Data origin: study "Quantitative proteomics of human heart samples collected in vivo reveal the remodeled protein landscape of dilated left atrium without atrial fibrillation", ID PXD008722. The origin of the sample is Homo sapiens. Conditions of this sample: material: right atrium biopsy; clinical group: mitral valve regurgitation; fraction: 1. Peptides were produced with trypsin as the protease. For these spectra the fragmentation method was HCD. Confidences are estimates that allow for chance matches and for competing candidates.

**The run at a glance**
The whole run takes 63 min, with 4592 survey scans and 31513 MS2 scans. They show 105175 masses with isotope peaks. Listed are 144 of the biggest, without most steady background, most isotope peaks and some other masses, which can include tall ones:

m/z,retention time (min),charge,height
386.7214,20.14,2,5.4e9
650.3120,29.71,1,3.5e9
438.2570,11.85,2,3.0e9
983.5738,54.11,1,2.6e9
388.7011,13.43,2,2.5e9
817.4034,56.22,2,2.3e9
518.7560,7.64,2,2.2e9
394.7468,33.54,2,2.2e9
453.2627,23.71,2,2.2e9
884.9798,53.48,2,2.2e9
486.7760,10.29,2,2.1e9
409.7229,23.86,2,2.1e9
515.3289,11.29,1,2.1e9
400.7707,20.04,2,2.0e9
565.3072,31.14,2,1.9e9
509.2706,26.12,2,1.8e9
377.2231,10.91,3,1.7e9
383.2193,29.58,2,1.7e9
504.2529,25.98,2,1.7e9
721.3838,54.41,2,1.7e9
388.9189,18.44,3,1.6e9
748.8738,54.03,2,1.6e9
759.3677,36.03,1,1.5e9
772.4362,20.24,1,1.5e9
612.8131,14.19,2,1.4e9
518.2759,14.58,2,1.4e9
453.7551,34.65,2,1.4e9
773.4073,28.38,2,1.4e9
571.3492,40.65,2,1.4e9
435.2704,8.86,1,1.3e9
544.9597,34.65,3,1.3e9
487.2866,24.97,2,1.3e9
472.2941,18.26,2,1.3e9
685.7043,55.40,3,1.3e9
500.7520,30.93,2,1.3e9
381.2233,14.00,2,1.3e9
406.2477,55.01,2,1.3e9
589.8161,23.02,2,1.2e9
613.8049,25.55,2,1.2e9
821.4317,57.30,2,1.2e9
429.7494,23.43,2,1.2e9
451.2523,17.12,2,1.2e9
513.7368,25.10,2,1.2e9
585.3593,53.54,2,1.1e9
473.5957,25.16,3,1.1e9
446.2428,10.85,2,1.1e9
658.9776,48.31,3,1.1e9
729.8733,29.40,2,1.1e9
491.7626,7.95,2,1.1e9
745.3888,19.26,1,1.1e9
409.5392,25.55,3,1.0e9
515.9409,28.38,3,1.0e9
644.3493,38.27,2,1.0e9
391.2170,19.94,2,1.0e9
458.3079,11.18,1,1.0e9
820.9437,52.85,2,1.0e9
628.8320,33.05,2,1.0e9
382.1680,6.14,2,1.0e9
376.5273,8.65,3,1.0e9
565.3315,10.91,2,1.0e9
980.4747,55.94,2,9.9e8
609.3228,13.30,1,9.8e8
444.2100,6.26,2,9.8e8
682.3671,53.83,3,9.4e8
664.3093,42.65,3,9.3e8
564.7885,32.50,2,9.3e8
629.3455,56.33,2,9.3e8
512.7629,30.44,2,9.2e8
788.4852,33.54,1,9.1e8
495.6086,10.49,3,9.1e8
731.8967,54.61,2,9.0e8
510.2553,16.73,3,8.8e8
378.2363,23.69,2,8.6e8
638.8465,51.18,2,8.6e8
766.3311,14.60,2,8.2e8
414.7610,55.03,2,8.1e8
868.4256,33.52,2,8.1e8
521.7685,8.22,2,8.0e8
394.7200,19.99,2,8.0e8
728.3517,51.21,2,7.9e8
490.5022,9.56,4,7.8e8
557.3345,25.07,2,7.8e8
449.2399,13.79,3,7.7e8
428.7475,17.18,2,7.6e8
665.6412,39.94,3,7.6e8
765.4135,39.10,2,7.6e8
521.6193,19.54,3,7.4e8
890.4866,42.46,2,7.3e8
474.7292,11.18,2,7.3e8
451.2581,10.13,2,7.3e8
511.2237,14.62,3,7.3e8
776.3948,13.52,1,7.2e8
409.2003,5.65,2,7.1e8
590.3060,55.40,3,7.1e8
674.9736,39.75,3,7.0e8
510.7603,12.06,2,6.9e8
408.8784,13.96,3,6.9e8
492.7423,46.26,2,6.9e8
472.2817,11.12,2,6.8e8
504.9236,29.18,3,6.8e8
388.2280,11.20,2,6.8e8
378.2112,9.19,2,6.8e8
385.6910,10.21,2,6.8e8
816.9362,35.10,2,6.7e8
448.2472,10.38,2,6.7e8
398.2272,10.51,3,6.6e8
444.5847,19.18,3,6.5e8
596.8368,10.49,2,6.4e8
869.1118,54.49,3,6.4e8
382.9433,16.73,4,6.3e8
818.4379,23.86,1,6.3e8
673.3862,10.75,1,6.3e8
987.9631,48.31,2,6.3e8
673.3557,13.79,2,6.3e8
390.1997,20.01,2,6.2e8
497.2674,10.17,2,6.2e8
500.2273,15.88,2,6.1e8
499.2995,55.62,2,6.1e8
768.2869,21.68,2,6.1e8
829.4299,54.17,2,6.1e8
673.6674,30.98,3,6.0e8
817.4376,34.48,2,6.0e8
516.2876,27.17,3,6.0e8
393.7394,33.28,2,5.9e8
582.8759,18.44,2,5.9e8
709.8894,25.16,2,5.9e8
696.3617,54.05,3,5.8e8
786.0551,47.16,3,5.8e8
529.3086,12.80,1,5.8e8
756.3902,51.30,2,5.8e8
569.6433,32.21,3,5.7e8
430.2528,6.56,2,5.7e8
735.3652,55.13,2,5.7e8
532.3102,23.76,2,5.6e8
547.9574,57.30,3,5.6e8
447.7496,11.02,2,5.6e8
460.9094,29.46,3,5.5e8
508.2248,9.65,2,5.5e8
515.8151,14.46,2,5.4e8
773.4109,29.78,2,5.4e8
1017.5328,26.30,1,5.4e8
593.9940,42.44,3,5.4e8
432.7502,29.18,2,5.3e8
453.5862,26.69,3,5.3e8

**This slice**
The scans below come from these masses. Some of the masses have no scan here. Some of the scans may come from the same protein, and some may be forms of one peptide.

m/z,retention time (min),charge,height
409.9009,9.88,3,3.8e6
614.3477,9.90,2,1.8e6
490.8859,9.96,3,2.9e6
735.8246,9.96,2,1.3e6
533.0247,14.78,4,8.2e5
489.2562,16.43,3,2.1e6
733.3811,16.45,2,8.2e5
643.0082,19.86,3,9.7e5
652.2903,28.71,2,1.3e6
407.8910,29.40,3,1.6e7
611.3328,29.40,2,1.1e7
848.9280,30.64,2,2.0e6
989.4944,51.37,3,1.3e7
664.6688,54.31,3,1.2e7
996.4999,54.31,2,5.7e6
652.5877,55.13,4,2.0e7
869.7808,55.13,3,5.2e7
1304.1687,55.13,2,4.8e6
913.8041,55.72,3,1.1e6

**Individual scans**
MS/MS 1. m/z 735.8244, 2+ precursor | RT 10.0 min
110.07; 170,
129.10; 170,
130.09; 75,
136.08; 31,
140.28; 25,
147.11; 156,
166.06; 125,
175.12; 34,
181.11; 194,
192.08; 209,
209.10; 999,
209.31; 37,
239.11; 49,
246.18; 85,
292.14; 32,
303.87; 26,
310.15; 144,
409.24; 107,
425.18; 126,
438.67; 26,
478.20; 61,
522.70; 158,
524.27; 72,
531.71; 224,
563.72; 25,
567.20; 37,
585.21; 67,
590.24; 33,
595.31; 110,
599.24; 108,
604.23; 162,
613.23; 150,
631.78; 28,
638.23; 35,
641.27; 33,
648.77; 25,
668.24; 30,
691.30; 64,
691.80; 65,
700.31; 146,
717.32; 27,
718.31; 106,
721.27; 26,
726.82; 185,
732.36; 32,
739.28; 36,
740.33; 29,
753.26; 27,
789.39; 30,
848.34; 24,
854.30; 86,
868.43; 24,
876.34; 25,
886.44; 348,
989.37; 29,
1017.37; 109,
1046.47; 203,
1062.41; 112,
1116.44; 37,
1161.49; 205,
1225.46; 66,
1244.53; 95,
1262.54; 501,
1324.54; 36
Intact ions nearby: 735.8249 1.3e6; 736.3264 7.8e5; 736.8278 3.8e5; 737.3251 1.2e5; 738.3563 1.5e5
Matches: {"AHTDC(+57.02)PGHADYVK": "confident"}
Assignments: 110.07 (immonium H) | 129.10 (y1-H2O) | 130.09 (y1-NH3) | 136.08 (immonium Y) | 147.11 (y1) | 181.11 (a2) | 209.10 (b2) | 239.11 (internal HT) | 246.18 (y2) | 292.14 (b3-H2O) | 310.15 (b3) | 409.24 (y3) | 425.18 (b4) | 438.67 (b8^2) | 478.20 (internal PGHAD) | 522.70 (b10-H2O^2) | 524.27 (y4) | 531.71 (b10^2) | 567.20 (b5-H2O) | 585.21 (b5) | 595.31 (y5) | 604.23 (b11-H2O^2) | 613.23 (b11^2) | 631.78 (y11^2) | 641.27 (internal PGHADY) | 691.30 (y12-H2O^2) | 691.80 (y12-H2O^2 isotope) | 700.31 (y12^2) | 721.27 (b7-H2O) | 726.82 (precursor-H2O^2) | 732.36 (y6) | 739.28 (b7) | 789.39 (y7) | 848.34 (a8) | 868.43 (y8-H2O) | 876.34 (b8) | 886.44 (y8) | 1046.47 (y9) | 1062.41 (b10) | 1161.49 (y10) | 1225.46 (b11) | 1244.53 (y11-H2O) | 1262.54 (y11) | 1324.54 (b12)

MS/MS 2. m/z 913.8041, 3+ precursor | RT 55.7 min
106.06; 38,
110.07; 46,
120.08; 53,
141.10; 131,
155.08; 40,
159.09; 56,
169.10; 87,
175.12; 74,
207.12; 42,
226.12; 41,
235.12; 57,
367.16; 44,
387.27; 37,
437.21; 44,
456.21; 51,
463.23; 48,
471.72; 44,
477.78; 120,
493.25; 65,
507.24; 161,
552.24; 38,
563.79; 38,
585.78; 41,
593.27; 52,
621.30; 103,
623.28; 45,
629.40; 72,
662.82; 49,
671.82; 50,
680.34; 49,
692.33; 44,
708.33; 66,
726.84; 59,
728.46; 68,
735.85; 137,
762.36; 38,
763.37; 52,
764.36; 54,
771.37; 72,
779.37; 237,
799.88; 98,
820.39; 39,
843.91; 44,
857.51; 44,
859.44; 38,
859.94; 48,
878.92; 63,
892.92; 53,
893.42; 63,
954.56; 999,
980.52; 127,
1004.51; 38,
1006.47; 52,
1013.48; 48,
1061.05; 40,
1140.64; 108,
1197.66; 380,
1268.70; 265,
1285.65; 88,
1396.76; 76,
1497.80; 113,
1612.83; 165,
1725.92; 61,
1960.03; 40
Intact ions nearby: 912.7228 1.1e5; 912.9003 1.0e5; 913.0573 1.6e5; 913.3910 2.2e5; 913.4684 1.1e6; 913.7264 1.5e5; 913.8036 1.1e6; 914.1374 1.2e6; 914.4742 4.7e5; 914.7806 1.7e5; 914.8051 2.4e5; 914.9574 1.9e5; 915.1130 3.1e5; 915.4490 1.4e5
Matches: {"APGPGGADGVPHIDTQAGWPEVLELVR with an M+1 precursor": "confident"}
Assignments: 110.07 (immonium H) | 141.10 (a2) | 155.08 (internal PG) | 159.09 (immonium W) | 169.10 (b2) | 175.12 (y1) | 207.12 (internal PH-CO) | 226.12 (b3) | 235.12 (internal PH) | 387.27 (y3) | 437.21 (b6) | 463.23 (internal PHID) | 477.78 (y8^2) | 507.24 (b12^2) | 563.79 (b13^2) | 621.30 (b14^2) | 623.28 (b8) | 629.40 (y5) | 662.82 (b15-H2O^2) | 671.82 (b15^2) | 692.33 (internal PHIDTQ) | 726.84 (b16-H2O^2) | 728.46 (y6) | 735.85 (b16^2) | 762.36 (b17-H2O^2) | 771.37 (b17^2) | 779.37 (b10) | 799.88 (b18^2) | 857.51 (y7) | 892.92 (b19^2) | 893.42 (b19^2 isotope) | 954.56 (y8) | 980.52 (y17^2) | 1013.48 (b12) | 1140.64 (y9) | 1197.66 (y10) | 1268.70 (y11) | 1285.65 (y25^2) | 1396.76 (y12) | 1497.80 (y13) | 1612.83 (y14) | 1725.92 (y15) | 1960.03 (y17)

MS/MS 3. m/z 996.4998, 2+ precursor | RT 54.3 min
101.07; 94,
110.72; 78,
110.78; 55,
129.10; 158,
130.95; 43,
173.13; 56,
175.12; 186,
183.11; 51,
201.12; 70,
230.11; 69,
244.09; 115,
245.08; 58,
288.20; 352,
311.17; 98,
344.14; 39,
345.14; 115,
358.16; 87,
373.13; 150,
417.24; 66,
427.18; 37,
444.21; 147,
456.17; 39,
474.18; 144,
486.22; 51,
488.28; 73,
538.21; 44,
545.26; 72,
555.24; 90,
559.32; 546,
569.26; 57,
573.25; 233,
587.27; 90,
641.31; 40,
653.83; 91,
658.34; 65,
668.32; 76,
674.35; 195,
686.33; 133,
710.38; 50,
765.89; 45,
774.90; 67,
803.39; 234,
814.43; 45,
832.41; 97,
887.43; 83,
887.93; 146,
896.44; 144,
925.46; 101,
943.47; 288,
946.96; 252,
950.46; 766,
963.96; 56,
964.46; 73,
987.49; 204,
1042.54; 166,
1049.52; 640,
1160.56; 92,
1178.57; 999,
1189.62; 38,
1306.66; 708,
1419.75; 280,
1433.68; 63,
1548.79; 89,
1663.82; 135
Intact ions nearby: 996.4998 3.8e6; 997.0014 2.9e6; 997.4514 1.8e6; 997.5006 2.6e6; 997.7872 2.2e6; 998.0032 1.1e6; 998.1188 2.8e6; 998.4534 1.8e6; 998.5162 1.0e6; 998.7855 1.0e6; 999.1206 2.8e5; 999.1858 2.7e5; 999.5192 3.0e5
Matches: {"VTQDELKEVFEDAAEIR": "confident"}
Assignments: 101.07 (immonium Q) | 173.13 (a2) | 175.12 (y1) | 183.11 (b2-H2O) | 201.12 (b2) | 230.11 (internal TQ) | 244.09 (internal QD) | 245.08 (internal DE) | 288.20 (y2) | 311.17 (b3-H2O) | 345.14 (internal TQD) | 358.16 (internal DEL) | 373.13 (internal QDE) | 417.24 (y3) | 427.18 (b4-NH3) | 444.21 (b4) | 474.18 (internal TQDE) | 486.22 (internal QDEL) | 488.28 (y4) | 545.26 (a5) | 555.24 (b5-H2O) | 559.32 (y5) | 573.25 (b5) | 653.83 (y11^2) | 658.34 (a6) | 668.32 (b6-H2O) | 674.35 (y6) | 686.33 (b6) | 710.38 (y12^2) | 765.89 (y13-H2O^2) | 774.90 (y13^2) | 803.39 (y7) | 814.43 (b7) | 832.41 (y14^2) | 887.43 (y15-H2O^2) | 887.93 (y15-NH3^2) | 896.44 (y15^2) | 925.46 (b8-H2O) | 943.47 (b8) | 946.96 (y16^2) | 950.46 (y8) | 987.49 (precursor-H2O^2) | 1042.54 (b9) | 1049.52 (y9) | 1160.56 (y10-H2O) | 1178.57 (y10) | 1189.62 (b10) | 1306.66 (y11) | 1419.75 (y12) | 1433.68 (b12) | 1548.79 (y13) | 1663.82 (y14)

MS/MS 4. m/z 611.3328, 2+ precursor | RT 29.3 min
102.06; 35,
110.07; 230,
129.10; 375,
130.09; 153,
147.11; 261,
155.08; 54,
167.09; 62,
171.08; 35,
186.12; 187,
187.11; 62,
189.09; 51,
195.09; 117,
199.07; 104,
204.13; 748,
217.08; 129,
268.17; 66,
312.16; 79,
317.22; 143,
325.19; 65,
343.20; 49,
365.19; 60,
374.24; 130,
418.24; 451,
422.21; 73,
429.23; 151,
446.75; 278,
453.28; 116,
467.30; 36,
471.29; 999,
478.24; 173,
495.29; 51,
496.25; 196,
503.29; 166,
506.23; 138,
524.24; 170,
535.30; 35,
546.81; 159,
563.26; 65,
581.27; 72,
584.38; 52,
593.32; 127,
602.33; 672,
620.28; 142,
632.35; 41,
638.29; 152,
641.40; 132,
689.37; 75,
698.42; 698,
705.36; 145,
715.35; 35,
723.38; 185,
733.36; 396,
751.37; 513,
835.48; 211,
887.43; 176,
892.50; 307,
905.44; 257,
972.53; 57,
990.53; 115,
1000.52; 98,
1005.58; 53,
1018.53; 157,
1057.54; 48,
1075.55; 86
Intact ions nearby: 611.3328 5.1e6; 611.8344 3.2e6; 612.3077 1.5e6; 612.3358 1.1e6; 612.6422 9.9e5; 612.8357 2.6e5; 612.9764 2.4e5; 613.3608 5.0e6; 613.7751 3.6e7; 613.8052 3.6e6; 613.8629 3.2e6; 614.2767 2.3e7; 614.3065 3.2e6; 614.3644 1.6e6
Matches: {"ESLGHGGLPGLGK": "confident"}
Assignments: 102.06 (a1) | 110.07 (immonium H) | 129.10 (y1-H2O) | 130.09 (y1-NH3) | 147.11 (y1) | 155.08 (internal PG) | 167.09 (internal GH-CO) | 186.12 (y2-H2O) | 187.11 (y2-NH3) | 189.09 (a2) | 195.09 (internal GH) | 199.07 (b2-H2O) | 204.13 (y2) | 217.08 (b2) | 268.17 (internal GLP) | 312.16 (b3-H2O) | 317.22 (y3) | 325.19 (internal GGLP) | 365.19 (internal LGHG) | 374.24 (y4) | 418.24 (y9^2) | 446.75 (y10^2) | 471.29 (y5) | 496.25 (a5) | 503.29 (y11^2) | 506.23 (b5-H2O) | 524.24 (b5) | 546.81 (y12^2) | 563.26 (b6-H2O) | 581.27 (b6) | 584.38 (y6) | 602.33 (precursor-H2O^2) | 620.28 (b7-H2O) | 638.29 (b7) | 641.40 (y7) | 698.42 (y8) | 723.38 (a8) | 733.36 (b8-H2O) | 751.37 (b8) | 835.48 (y9) | 887.43 (b10-H2O) | 892.50 (y10) | 905.44 (b10) | 990.53 (a11) | 1000.52 (b11-H2O) | 1005.58 (y11) | 1018.53 (b11) | 1057.54 (b12-H2O) | 1075.55 (b12)

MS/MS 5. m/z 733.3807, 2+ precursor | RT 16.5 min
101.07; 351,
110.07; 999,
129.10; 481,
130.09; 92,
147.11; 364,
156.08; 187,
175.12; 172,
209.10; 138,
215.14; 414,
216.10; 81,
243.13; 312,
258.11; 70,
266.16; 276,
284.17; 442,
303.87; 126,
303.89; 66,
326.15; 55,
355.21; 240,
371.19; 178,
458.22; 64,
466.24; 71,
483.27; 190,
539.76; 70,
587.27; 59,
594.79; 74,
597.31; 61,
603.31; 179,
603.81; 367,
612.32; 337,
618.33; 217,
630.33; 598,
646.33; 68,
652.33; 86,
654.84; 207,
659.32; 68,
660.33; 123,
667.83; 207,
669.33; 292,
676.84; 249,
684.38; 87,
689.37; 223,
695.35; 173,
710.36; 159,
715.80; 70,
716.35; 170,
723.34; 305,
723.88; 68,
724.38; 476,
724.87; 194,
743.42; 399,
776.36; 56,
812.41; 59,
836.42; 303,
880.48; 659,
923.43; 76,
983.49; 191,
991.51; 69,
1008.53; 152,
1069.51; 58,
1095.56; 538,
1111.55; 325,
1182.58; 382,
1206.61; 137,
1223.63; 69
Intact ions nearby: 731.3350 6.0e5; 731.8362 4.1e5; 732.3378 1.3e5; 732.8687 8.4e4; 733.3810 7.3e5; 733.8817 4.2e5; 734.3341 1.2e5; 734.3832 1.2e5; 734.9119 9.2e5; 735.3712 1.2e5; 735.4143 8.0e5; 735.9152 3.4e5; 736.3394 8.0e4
Matches: {"IEQSQHLFQAHK": "confident"}
Assignments: 101.07 (immonium Q) | 110.07 (immonium H) | 129.10 (y1-H2O) | 130.09 (y1-NH3) | 147.11 (y1) | 209.10 (internal AH) | 215.14 (a2) | 216.10 (internal QS) | 243.13 (b2) | 258.11 (internal EQ) | 266.16 (y2-H2O) | 284.17 (y2) | 355.21 (y3) | 371.19 (b3) | 458.22 (b4) | 466.24 (y4-NH3) | 483.27 (y4) | 603.31 (y10-H2O^2) | 603.81 (y10-NH3^2) | 612.32 (y10^2) | 630.33 (y5) | 660.33 (b11^2) | 667.83 (y11-H2O^2) | 676.84 (y11^2) | 695.35 (a6) | 723.34 (b6) | 724.38 (precursor-H2O^2) | 724.87 (precursor-NH3^2) | 743.42 (y6) | 836.42 (b7) | 880.48 (y7) | 983.49 (b8) | 991.51 (y8-NH3) | 1008.53 (y8) | 1095.56 (y9) | 1111.55 (b9) | 1182.58 (b10) | 1223.63 (y10)

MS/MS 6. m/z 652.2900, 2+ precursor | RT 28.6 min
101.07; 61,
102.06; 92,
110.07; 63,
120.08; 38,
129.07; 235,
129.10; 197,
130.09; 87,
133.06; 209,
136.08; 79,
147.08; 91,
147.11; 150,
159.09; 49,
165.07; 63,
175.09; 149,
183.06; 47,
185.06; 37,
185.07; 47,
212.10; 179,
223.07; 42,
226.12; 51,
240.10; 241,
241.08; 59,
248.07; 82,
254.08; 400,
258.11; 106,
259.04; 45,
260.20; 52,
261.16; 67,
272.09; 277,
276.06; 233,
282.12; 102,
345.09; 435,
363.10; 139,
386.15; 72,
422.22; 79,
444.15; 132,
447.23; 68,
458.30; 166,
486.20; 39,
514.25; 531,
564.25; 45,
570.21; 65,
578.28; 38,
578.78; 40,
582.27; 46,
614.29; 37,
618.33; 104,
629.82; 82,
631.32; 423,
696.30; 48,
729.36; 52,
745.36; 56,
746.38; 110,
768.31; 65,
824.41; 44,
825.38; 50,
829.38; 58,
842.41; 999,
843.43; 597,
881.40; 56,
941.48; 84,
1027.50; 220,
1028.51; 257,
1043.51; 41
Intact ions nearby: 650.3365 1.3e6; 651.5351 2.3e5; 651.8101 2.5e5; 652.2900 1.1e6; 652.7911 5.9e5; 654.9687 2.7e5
Matches: {"DC(+57.02)SVPNPSWNK": "confident"}
Assignments: 129.10 (y1-H2O) | 130.09 (y1-NH3) | 147.11 (y1) | 159.09 (immonium W) | 248.07 (a2) | 261.16 (y2) | 276.06 (b2) | 345.09 (b3-H2O) | 363.10 (b3) | 444.15 (b4-H2O) | 447.23 (y3) | 582.27 (internal PNPSW) | 614.29 (y5-NH3) | 631.32 (y5) | 696.30 (internal PNPSWN) | 745.36 (y6) | 824.41 (y7-H2O) | 825.38 (y7-NH3) | 842.41 (y7) | 941.48 (y8) | 1028.51 (y9)

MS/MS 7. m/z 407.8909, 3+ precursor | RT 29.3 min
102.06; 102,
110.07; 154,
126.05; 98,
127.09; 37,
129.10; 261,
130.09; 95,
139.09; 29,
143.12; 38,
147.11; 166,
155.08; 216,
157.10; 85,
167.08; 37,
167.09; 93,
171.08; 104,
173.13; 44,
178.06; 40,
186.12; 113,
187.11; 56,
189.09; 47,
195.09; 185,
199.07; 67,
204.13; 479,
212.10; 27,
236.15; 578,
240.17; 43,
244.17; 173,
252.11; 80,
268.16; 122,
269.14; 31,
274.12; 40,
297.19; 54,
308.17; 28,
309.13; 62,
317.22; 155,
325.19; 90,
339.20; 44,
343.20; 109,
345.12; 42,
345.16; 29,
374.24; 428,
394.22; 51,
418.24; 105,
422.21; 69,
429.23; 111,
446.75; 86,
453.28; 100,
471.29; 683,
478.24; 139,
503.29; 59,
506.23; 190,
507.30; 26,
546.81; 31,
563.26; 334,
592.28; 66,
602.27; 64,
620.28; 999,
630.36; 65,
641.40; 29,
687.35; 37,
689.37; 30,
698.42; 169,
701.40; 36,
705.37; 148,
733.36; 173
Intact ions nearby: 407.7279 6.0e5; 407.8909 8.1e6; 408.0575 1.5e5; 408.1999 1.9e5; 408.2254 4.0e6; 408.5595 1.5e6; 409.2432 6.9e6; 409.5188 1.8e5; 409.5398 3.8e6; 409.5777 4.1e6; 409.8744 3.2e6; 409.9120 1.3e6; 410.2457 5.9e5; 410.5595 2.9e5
Same neutral mass as scan 4, in a different charge state and at about the same time. Shared peaks include scan 4's y4, y5, y7, y8, y9^2, y10^2, y11^2 and y12^2.
Matches: {"ESLGHGGLPGLGK": "confident"}
Assignments: 102.06 (a1) | 110.07 (immonium H) | 127.09 (internal PG-CO) | 129.10 (y1-H2O) | 130.09 (y1-NH3) | 147.11 (y1) | 155.08 (internal PG) | 167.09 (internal GH-CO) | 186.12 (y2-H2O) | 187.11 (y2-NH3) | 189.09 (a2) | 195.09 (internal GH) | 199.07 (b2-H2O) | 204.13 (y2) | 236.15 (y5^2) | 252.11 (internal GHG) | 268.16 (internal GLP) | 308.17 (internal LGH) | 309.13 (internal GHGG) | 317.22 (y3) | 325.19 (internal GGLP) | 374.24 (y4) | 418.24 (y9^2) | 446.75 (y10^2) | 471.29 (y5) | 503.29 (y11^2) | 506.23 (b5-H2O) | 546.81 (y12^2) | 563.26 (b6-H2O) | 620.28 (b7-H2O) | 641.40 (y7) | 698.42 (y8) | 733.36 (b8-H2O)

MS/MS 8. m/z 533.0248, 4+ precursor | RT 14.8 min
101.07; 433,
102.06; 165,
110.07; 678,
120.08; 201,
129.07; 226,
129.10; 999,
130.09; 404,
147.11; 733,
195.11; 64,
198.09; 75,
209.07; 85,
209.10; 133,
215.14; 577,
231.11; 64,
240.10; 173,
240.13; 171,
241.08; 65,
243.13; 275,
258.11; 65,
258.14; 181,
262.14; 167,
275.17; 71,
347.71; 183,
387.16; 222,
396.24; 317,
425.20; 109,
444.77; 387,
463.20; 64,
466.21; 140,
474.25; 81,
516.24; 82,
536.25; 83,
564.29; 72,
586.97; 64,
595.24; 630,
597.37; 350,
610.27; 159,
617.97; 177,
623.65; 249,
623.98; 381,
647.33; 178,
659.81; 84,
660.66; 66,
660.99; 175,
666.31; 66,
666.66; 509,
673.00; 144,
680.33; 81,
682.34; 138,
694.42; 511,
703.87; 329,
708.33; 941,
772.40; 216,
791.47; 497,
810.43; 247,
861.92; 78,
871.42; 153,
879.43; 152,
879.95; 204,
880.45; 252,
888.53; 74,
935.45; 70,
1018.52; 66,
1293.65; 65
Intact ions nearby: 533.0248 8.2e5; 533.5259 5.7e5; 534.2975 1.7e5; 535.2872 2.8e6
Against scan 5, the neutral mass is about 663.32 Da heavier. Shared peaks include scan 5's b2 and y1. Moved by the same mass: that scan's y3 to 1018.52 (y8 here), y5 to 1293.65 (y10 here).
Matches: {"IEQSQHLFQAHKEKYDK": "confident"}
Assignments: 101.07 (immonium Q) | 102.06 (immonium E) | 110.07 (immonium H) | 120.08 (immonium F) | 129.10 (y1-H2O) | 130.09 (y1-NH3) | 147.11 (y1) | 215.14 (a2) | 243.13 (b2) | 262.14 (y2) | 425.20 (y3) | 474.25 (y7^2) | 586.97 (y14^3) | 647.33 (y10^2) | 682.34 (y5) | 703.87 (y11^2) | 772.40 (y12^2) | 810.43 (y6) | 871.42 (y14-NH3^2) | 879.95 (y14^2) | 880.45 (y14^2 isotope) | 1018.52 (y8) | 1293.65 (y10)

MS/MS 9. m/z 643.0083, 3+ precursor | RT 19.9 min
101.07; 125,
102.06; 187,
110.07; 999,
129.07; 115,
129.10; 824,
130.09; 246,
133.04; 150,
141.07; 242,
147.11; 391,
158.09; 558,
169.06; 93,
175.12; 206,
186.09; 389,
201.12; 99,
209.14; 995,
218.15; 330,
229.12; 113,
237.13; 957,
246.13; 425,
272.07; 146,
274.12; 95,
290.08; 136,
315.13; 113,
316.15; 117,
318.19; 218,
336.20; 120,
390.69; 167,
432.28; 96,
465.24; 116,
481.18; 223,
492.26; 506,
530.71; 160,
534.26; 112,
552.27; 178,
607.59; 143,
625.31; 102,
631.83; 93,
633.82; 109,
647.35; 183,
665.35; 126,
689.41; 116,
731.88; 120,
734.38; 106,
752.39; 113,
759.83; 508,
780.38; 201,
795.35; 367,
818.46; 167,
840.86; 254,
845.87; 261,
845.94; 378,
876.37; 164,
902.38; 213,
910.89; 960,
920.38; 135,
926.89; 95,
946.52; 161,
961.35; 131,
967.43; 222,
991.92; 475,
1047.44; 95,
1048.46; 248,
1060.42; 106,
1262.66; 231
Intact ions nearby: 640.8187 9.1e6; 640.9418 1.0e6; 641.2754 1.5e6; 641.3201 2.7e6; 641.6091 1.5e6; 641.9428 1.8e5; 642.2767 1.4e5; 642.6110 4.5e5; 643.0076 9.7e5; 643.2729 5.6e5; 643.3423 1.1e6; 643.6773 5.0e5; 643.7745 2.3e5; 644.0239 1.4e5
Matches: {"HVVQ(+0.98)SISTQQEKETIAK": "confident"}
Assignments: 101.07 (immonium Q) | 102.06 (immonium E) | 110.07 (immonium H) | 129.10 (y1-H2O) | 130.09 (y1-NH3) | 147.11 (y1) | 201.12 (y2-NH3) | 209.14 (a2) | 218.15 (y2) | 229.12 (internal VQ(+0.98)) | 237.13 (b2) | 316.15 (internal VQ(+0.98)S) | 318.19 (b3-H2O) | 336.20 (b3) | 432.28 (y4) | 465.24 (b4) | 534.26 (b5-H2O) | 552.27 (b5) | 631.83 (y11^2) | 647.35 (b6-H2O) | 665.35 (b6) | 689.41 (y6) | 731.88 (y13^2) | 734.38 (b7-H2O) | 752.39 (b7) | 818.46 (y7) | 845.94 (y15^2) | 946.52 (y8) | 1262.66 (y11)

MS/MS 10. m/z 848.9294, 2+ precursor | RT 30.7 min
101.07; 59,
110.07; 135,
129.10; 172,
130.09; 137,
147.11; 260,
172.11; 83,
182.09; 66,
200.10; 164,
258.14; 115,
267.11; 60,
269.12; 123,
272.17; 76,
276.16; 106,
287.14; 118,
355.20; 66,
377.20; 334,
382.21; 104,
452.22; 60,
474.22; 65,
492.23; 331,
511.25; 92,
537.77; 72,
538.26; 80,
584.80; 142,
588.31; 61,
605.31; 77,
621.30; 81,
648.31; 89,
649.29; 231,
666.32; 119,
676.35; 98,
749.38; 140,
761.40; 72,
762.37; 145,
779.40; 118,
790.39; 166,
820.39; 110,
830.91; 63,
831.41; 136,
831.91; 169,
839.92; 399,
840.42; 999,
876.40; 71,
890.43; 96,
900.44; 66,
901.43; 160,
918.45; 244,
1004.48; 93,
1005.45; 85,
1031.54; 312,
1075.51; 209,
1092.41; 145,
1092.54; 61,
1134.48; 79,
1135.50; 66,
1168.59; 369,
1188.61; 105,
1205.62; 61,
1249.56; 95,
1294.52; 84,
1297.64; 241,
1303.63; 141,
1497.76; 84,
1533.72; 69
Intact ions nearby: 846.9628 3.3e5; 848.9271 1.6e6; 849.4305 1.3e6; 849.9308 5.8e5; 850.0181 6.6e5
Matches: {"QASIQ(+0.98)HIQNAIDTEK": "confident"}
Assignments: 101.07 (a1) | 110.07 (immonium H) | 129.10 (y1-H2O) | 130.09 (y1-NH3) | 147.11 (y1) | 172.11 (a2) | 182.09 (b2-H2O) | 200.10 (b2) | 258.14 (y2-H2O) | 267.11 (internal Q(+0.98)H) | 269.12 (b3-H2O) | 276.16 (y2) | 287.14 (b3) | 377.20 (y3) | 382.21 (b4-H2O) | 474.22 (y4-H2O) | 492.23 (y4) | 511.25 (b9^2) | 537.77 (b10-H2O^2) | 538.26 (b10-NH3^2) | 584.80 (y10^2) | 605.31 (y5) | 648.31 (b6-H2O) | 649.29 (b6-NH3) | 666.32 (b6) | 676.35 (y6) | 749.38 (y13^2) | 761.40 (b7-H2O) | 762.37 (b7-NH3) | 779.40 (b7) | 790.39 (y7) | 839.92 (precursor-H2O^2) | 840.42 (precursor-NH3^2) | 890.43 (b8-NH3) | 900.44 (y8-H2O) | 901.43 (y8-NH3) | 918.45 (y8) | 1004.48 (b9-NH3) | 1031.54 (y9) | 1075.51 (b10-NH3) | 1092.54 (b10) | 1168.59 (y10) | 1188.61 (b11-NH3) | 1205.62 (b11) | 1297.64 (y11) | 1303.63 (b12-NH3) | 1497.76 (y13) | 1533.72 (b14-NH3)

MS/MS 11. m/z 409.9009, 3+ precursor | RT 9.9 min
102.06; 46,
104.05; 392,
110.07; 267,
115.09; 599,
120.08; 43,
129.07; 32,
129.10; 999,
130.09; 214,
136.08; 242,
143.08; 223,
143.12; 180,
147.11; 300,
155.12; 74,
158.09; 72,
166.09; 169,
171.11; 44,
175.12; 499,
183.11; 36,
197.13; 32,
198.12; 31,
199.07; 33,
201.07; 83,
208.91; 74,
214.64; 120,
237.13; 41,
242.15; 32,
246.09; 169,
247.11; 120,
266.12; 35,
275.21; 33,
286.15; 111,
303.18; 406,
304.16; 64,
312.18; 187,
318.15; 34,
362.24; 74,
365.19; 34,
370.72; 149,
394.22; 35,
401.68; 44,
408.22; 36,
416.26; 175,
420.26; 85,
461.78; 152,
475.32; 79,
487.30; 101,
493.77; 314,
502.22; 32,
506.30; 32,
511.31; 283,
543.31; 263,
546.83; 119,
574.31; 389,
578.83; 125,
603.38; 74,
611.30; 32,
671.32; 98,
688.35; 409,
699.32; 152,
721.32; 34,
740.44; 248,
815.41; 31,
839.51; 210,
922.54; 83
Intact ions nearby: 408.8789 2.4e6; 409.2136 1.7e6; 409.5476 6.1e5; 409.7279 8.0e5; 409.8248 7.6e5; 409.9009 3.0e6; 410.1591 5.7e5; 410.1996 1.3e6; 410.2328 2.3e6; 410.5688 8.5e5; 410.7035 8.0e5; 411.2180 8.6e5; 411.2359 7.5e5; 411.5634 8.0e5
Matches: {"AAVM(+15.99)VHQLSKK": "confident"}
Assignments: 104.05 (immonium M) | 110.07 (immonium H) | 115.09 (a2) | 129.10 (y1-H2O) | 130.09 (y1-NH3) | 143.08 (b2) | 147.11 (y1) | 242.15 (b3) | 275.21 (y2) | 318.15 (internal AVM(+15.99)) | 362.24 (y3) | 365.19 (internal VHQ) | 370.72 (y6^2) | 420.26 (y7^2) | 461.78 (y8-CH4SO^2) | 475.32 (y4) | 493.77 (y8^2) | 511.31 (y9-CH4SO^2) | 543.31 (y9^2) | 546.83 (y10-CH4SO^2) | 578.83 (y10^2) | 603.38 (y5) | 740.44 (y6) | 839.51 (y7) | 922.54 (y8-CH4SO)

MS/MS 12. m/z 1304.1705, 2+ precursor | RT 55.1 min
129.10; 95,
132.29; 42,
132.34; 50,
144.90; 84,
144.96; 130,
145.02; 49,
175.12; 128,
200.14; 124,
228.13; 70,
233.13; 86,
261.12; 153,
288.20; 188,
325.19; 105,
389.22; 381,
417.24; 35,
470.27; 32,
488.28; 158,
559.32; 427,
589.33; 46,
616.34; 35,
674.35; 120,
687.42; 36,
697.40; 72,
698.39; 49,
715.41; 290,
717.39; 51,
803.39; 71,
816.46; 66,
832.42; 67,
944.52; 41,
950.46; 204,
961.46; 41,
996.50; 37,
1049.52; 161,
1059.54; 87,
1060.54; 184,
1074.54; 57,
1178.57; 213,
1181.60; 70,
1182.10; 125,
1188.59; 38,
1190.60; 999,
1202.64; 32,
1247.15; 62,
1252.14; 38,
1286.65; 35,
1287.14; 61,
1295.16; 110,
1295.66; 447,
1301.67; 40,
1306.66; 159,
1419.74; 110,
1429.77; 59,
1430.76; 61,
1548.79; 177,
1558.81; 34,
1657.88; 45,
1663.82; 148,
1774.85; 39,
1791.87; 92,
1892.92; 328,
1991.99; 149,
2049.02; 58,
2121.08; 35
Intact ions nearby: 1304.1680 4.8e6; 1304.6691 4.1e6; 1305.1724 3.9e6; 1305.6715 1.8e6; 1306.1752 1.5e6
Compared with scan 3, the neutral mass is about 615.34 Da heavier. Recurring here: that scan's y8, y9, y10, y11, y12, y13, y14 and y14^2. Moved by the same mass: scan 3's b2 to 816.46 (b7 here), b4 to 1059.54 (b9 here), b5 to 1188.59 (b10 here), b6 to 1301.67 (b11 here), b7 to 1429.77 (b12 here).
Matches: {"NLPYKVTQDELKEVFEDAAEIR": "confident"}
Assignments: 175.12 (y1) | 200.14 (a2) | 228.13 (b2) | 233.13 (internal PY-CO) | 261.12 (internal PY) | 288.20 (y2) | 325.19 (b3) | 389.22 (internal PYK) | 417.24 (y3) | 470.27 (y4-H2O) | 488.28 (y4) | 559.32 (y5) | 589.33 (internal PYKVT) | 616.34 (b5) | 674.35 (y6) | 687.42 (a6) | 697.40 (b6-H2O) | 698.39 (b6-NH3) | 715.41 (b6) | 717.39 (internal PYKVTQ) | 803.39 (y7) | 816.46 (b7) | 832.42 (y14^2) | 944.52 (b8) | 950.46 (y8) | 996.50 (y17^2) | 1049.52 (y9) | 1059.54 (b9) | 1178.57 (y10) | 1181.60 (y20-H2O^2) | 1182.10 (y20-NH3^2) | 1188.59 (b10) | 1190.60 (y20^2) | 1247.15 (y21^2) | 1295.16 (precursor-H2O^2) | 1295.66 (precursor-NH3^2) | 1301.67 (b11) | 1306.66 (y11) | 1419.74 (y12) | 1429.77 (b12) | 1548.79 (y13) | 1558.81 (b13) | 1657.88 (b14) | 1663.82 (y14) | 1774.85 (y15-NH3) | 1791.87 (y15) | 1892.92 (y16) | 1991.99 (y17) | 2049.02 (b17)

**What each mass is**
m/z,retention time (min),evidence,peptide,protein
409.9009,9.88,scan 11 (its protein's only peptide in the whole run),AAVM(+15.99)VHQLSKK,CTNNB1 (rests on one peptide)
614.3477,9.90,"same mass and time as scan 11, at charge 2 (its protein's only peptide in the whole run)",AAVM(+15.99)VHQLSKK,CTNNB1 (rests on one peptide)
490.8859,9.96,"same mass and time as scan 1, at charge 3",AHTDC(+57.02)PGHADYVK,TUFM
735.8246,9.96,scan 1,AHTDC(+57.02)PGHADYVK,TUFM
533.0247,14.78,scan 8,IEQSQHLFQAHKEKYDK,ARFIP1
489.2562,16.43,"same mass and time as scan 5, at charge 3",IEQSQHLFQAHK,ARFIP1
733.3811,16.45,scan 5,IEQSQHLFQAHK,ARFIP1
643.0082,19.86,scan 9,HVVQ(+0.98)SISTQQEKETIAK,ATP5PB
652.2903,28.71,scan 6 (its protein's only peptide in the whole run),DC(+57.02)SVPNPSWNK,THEM4 (rests on one peptide)
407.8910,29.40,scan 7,ESLGHGGLPGLGK,MYLK3
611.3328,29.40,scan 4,ESLGHGGLPGLGK,MYLK3
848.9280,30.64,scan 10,QASIQ(+0.98)HIQNAIDTEK,ATP5PB
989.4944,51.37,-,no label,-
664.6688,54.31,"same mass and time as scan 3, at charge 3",VTQDELKEVFEDAAEIR,NCL
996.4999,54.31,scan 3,VTQDELKEVFEDAAEIR,NCL
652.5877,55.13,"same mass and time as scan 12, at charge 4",NLPYKVTQDELKEVFEDAAEIR,NCL
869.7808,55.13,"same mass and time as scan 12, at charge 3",NLPYKVTQDELKEVFEDAAEIR,NCL
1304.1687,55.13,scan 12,NLPYKVTQDELKEVFEDAAEIR,NCL
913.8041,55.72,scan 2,APGPGGADGVPHIDTQAGWPEVLELVR with an M+1 precursor,MYLK3

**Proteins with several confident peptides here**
- Scans 2, 4 and 7: 2 peptides of Myosin light chain kinase 3 (MYLK3, Q32MK0). These scans cover residues 7-19 and 72-98 of its 819 residues.
- Scans 3 and 12: 2 peptides of Nucleolin (NCL, P19338). These scans cover residues 399-420 of its 710 residues.
- Scans 5 and 8: 2 peptides of Arfaptin-1 (ARFIP1, P53367). These scans cover residues 290-306 of its 373 residues.
- Scans 9 and 10: 2 peptides of ATP synthase peripheral stalk subunit b, mitochondrial (ATP5PB, P24539). These scans cover residues 140-154 and 222-238 of its 256 residues.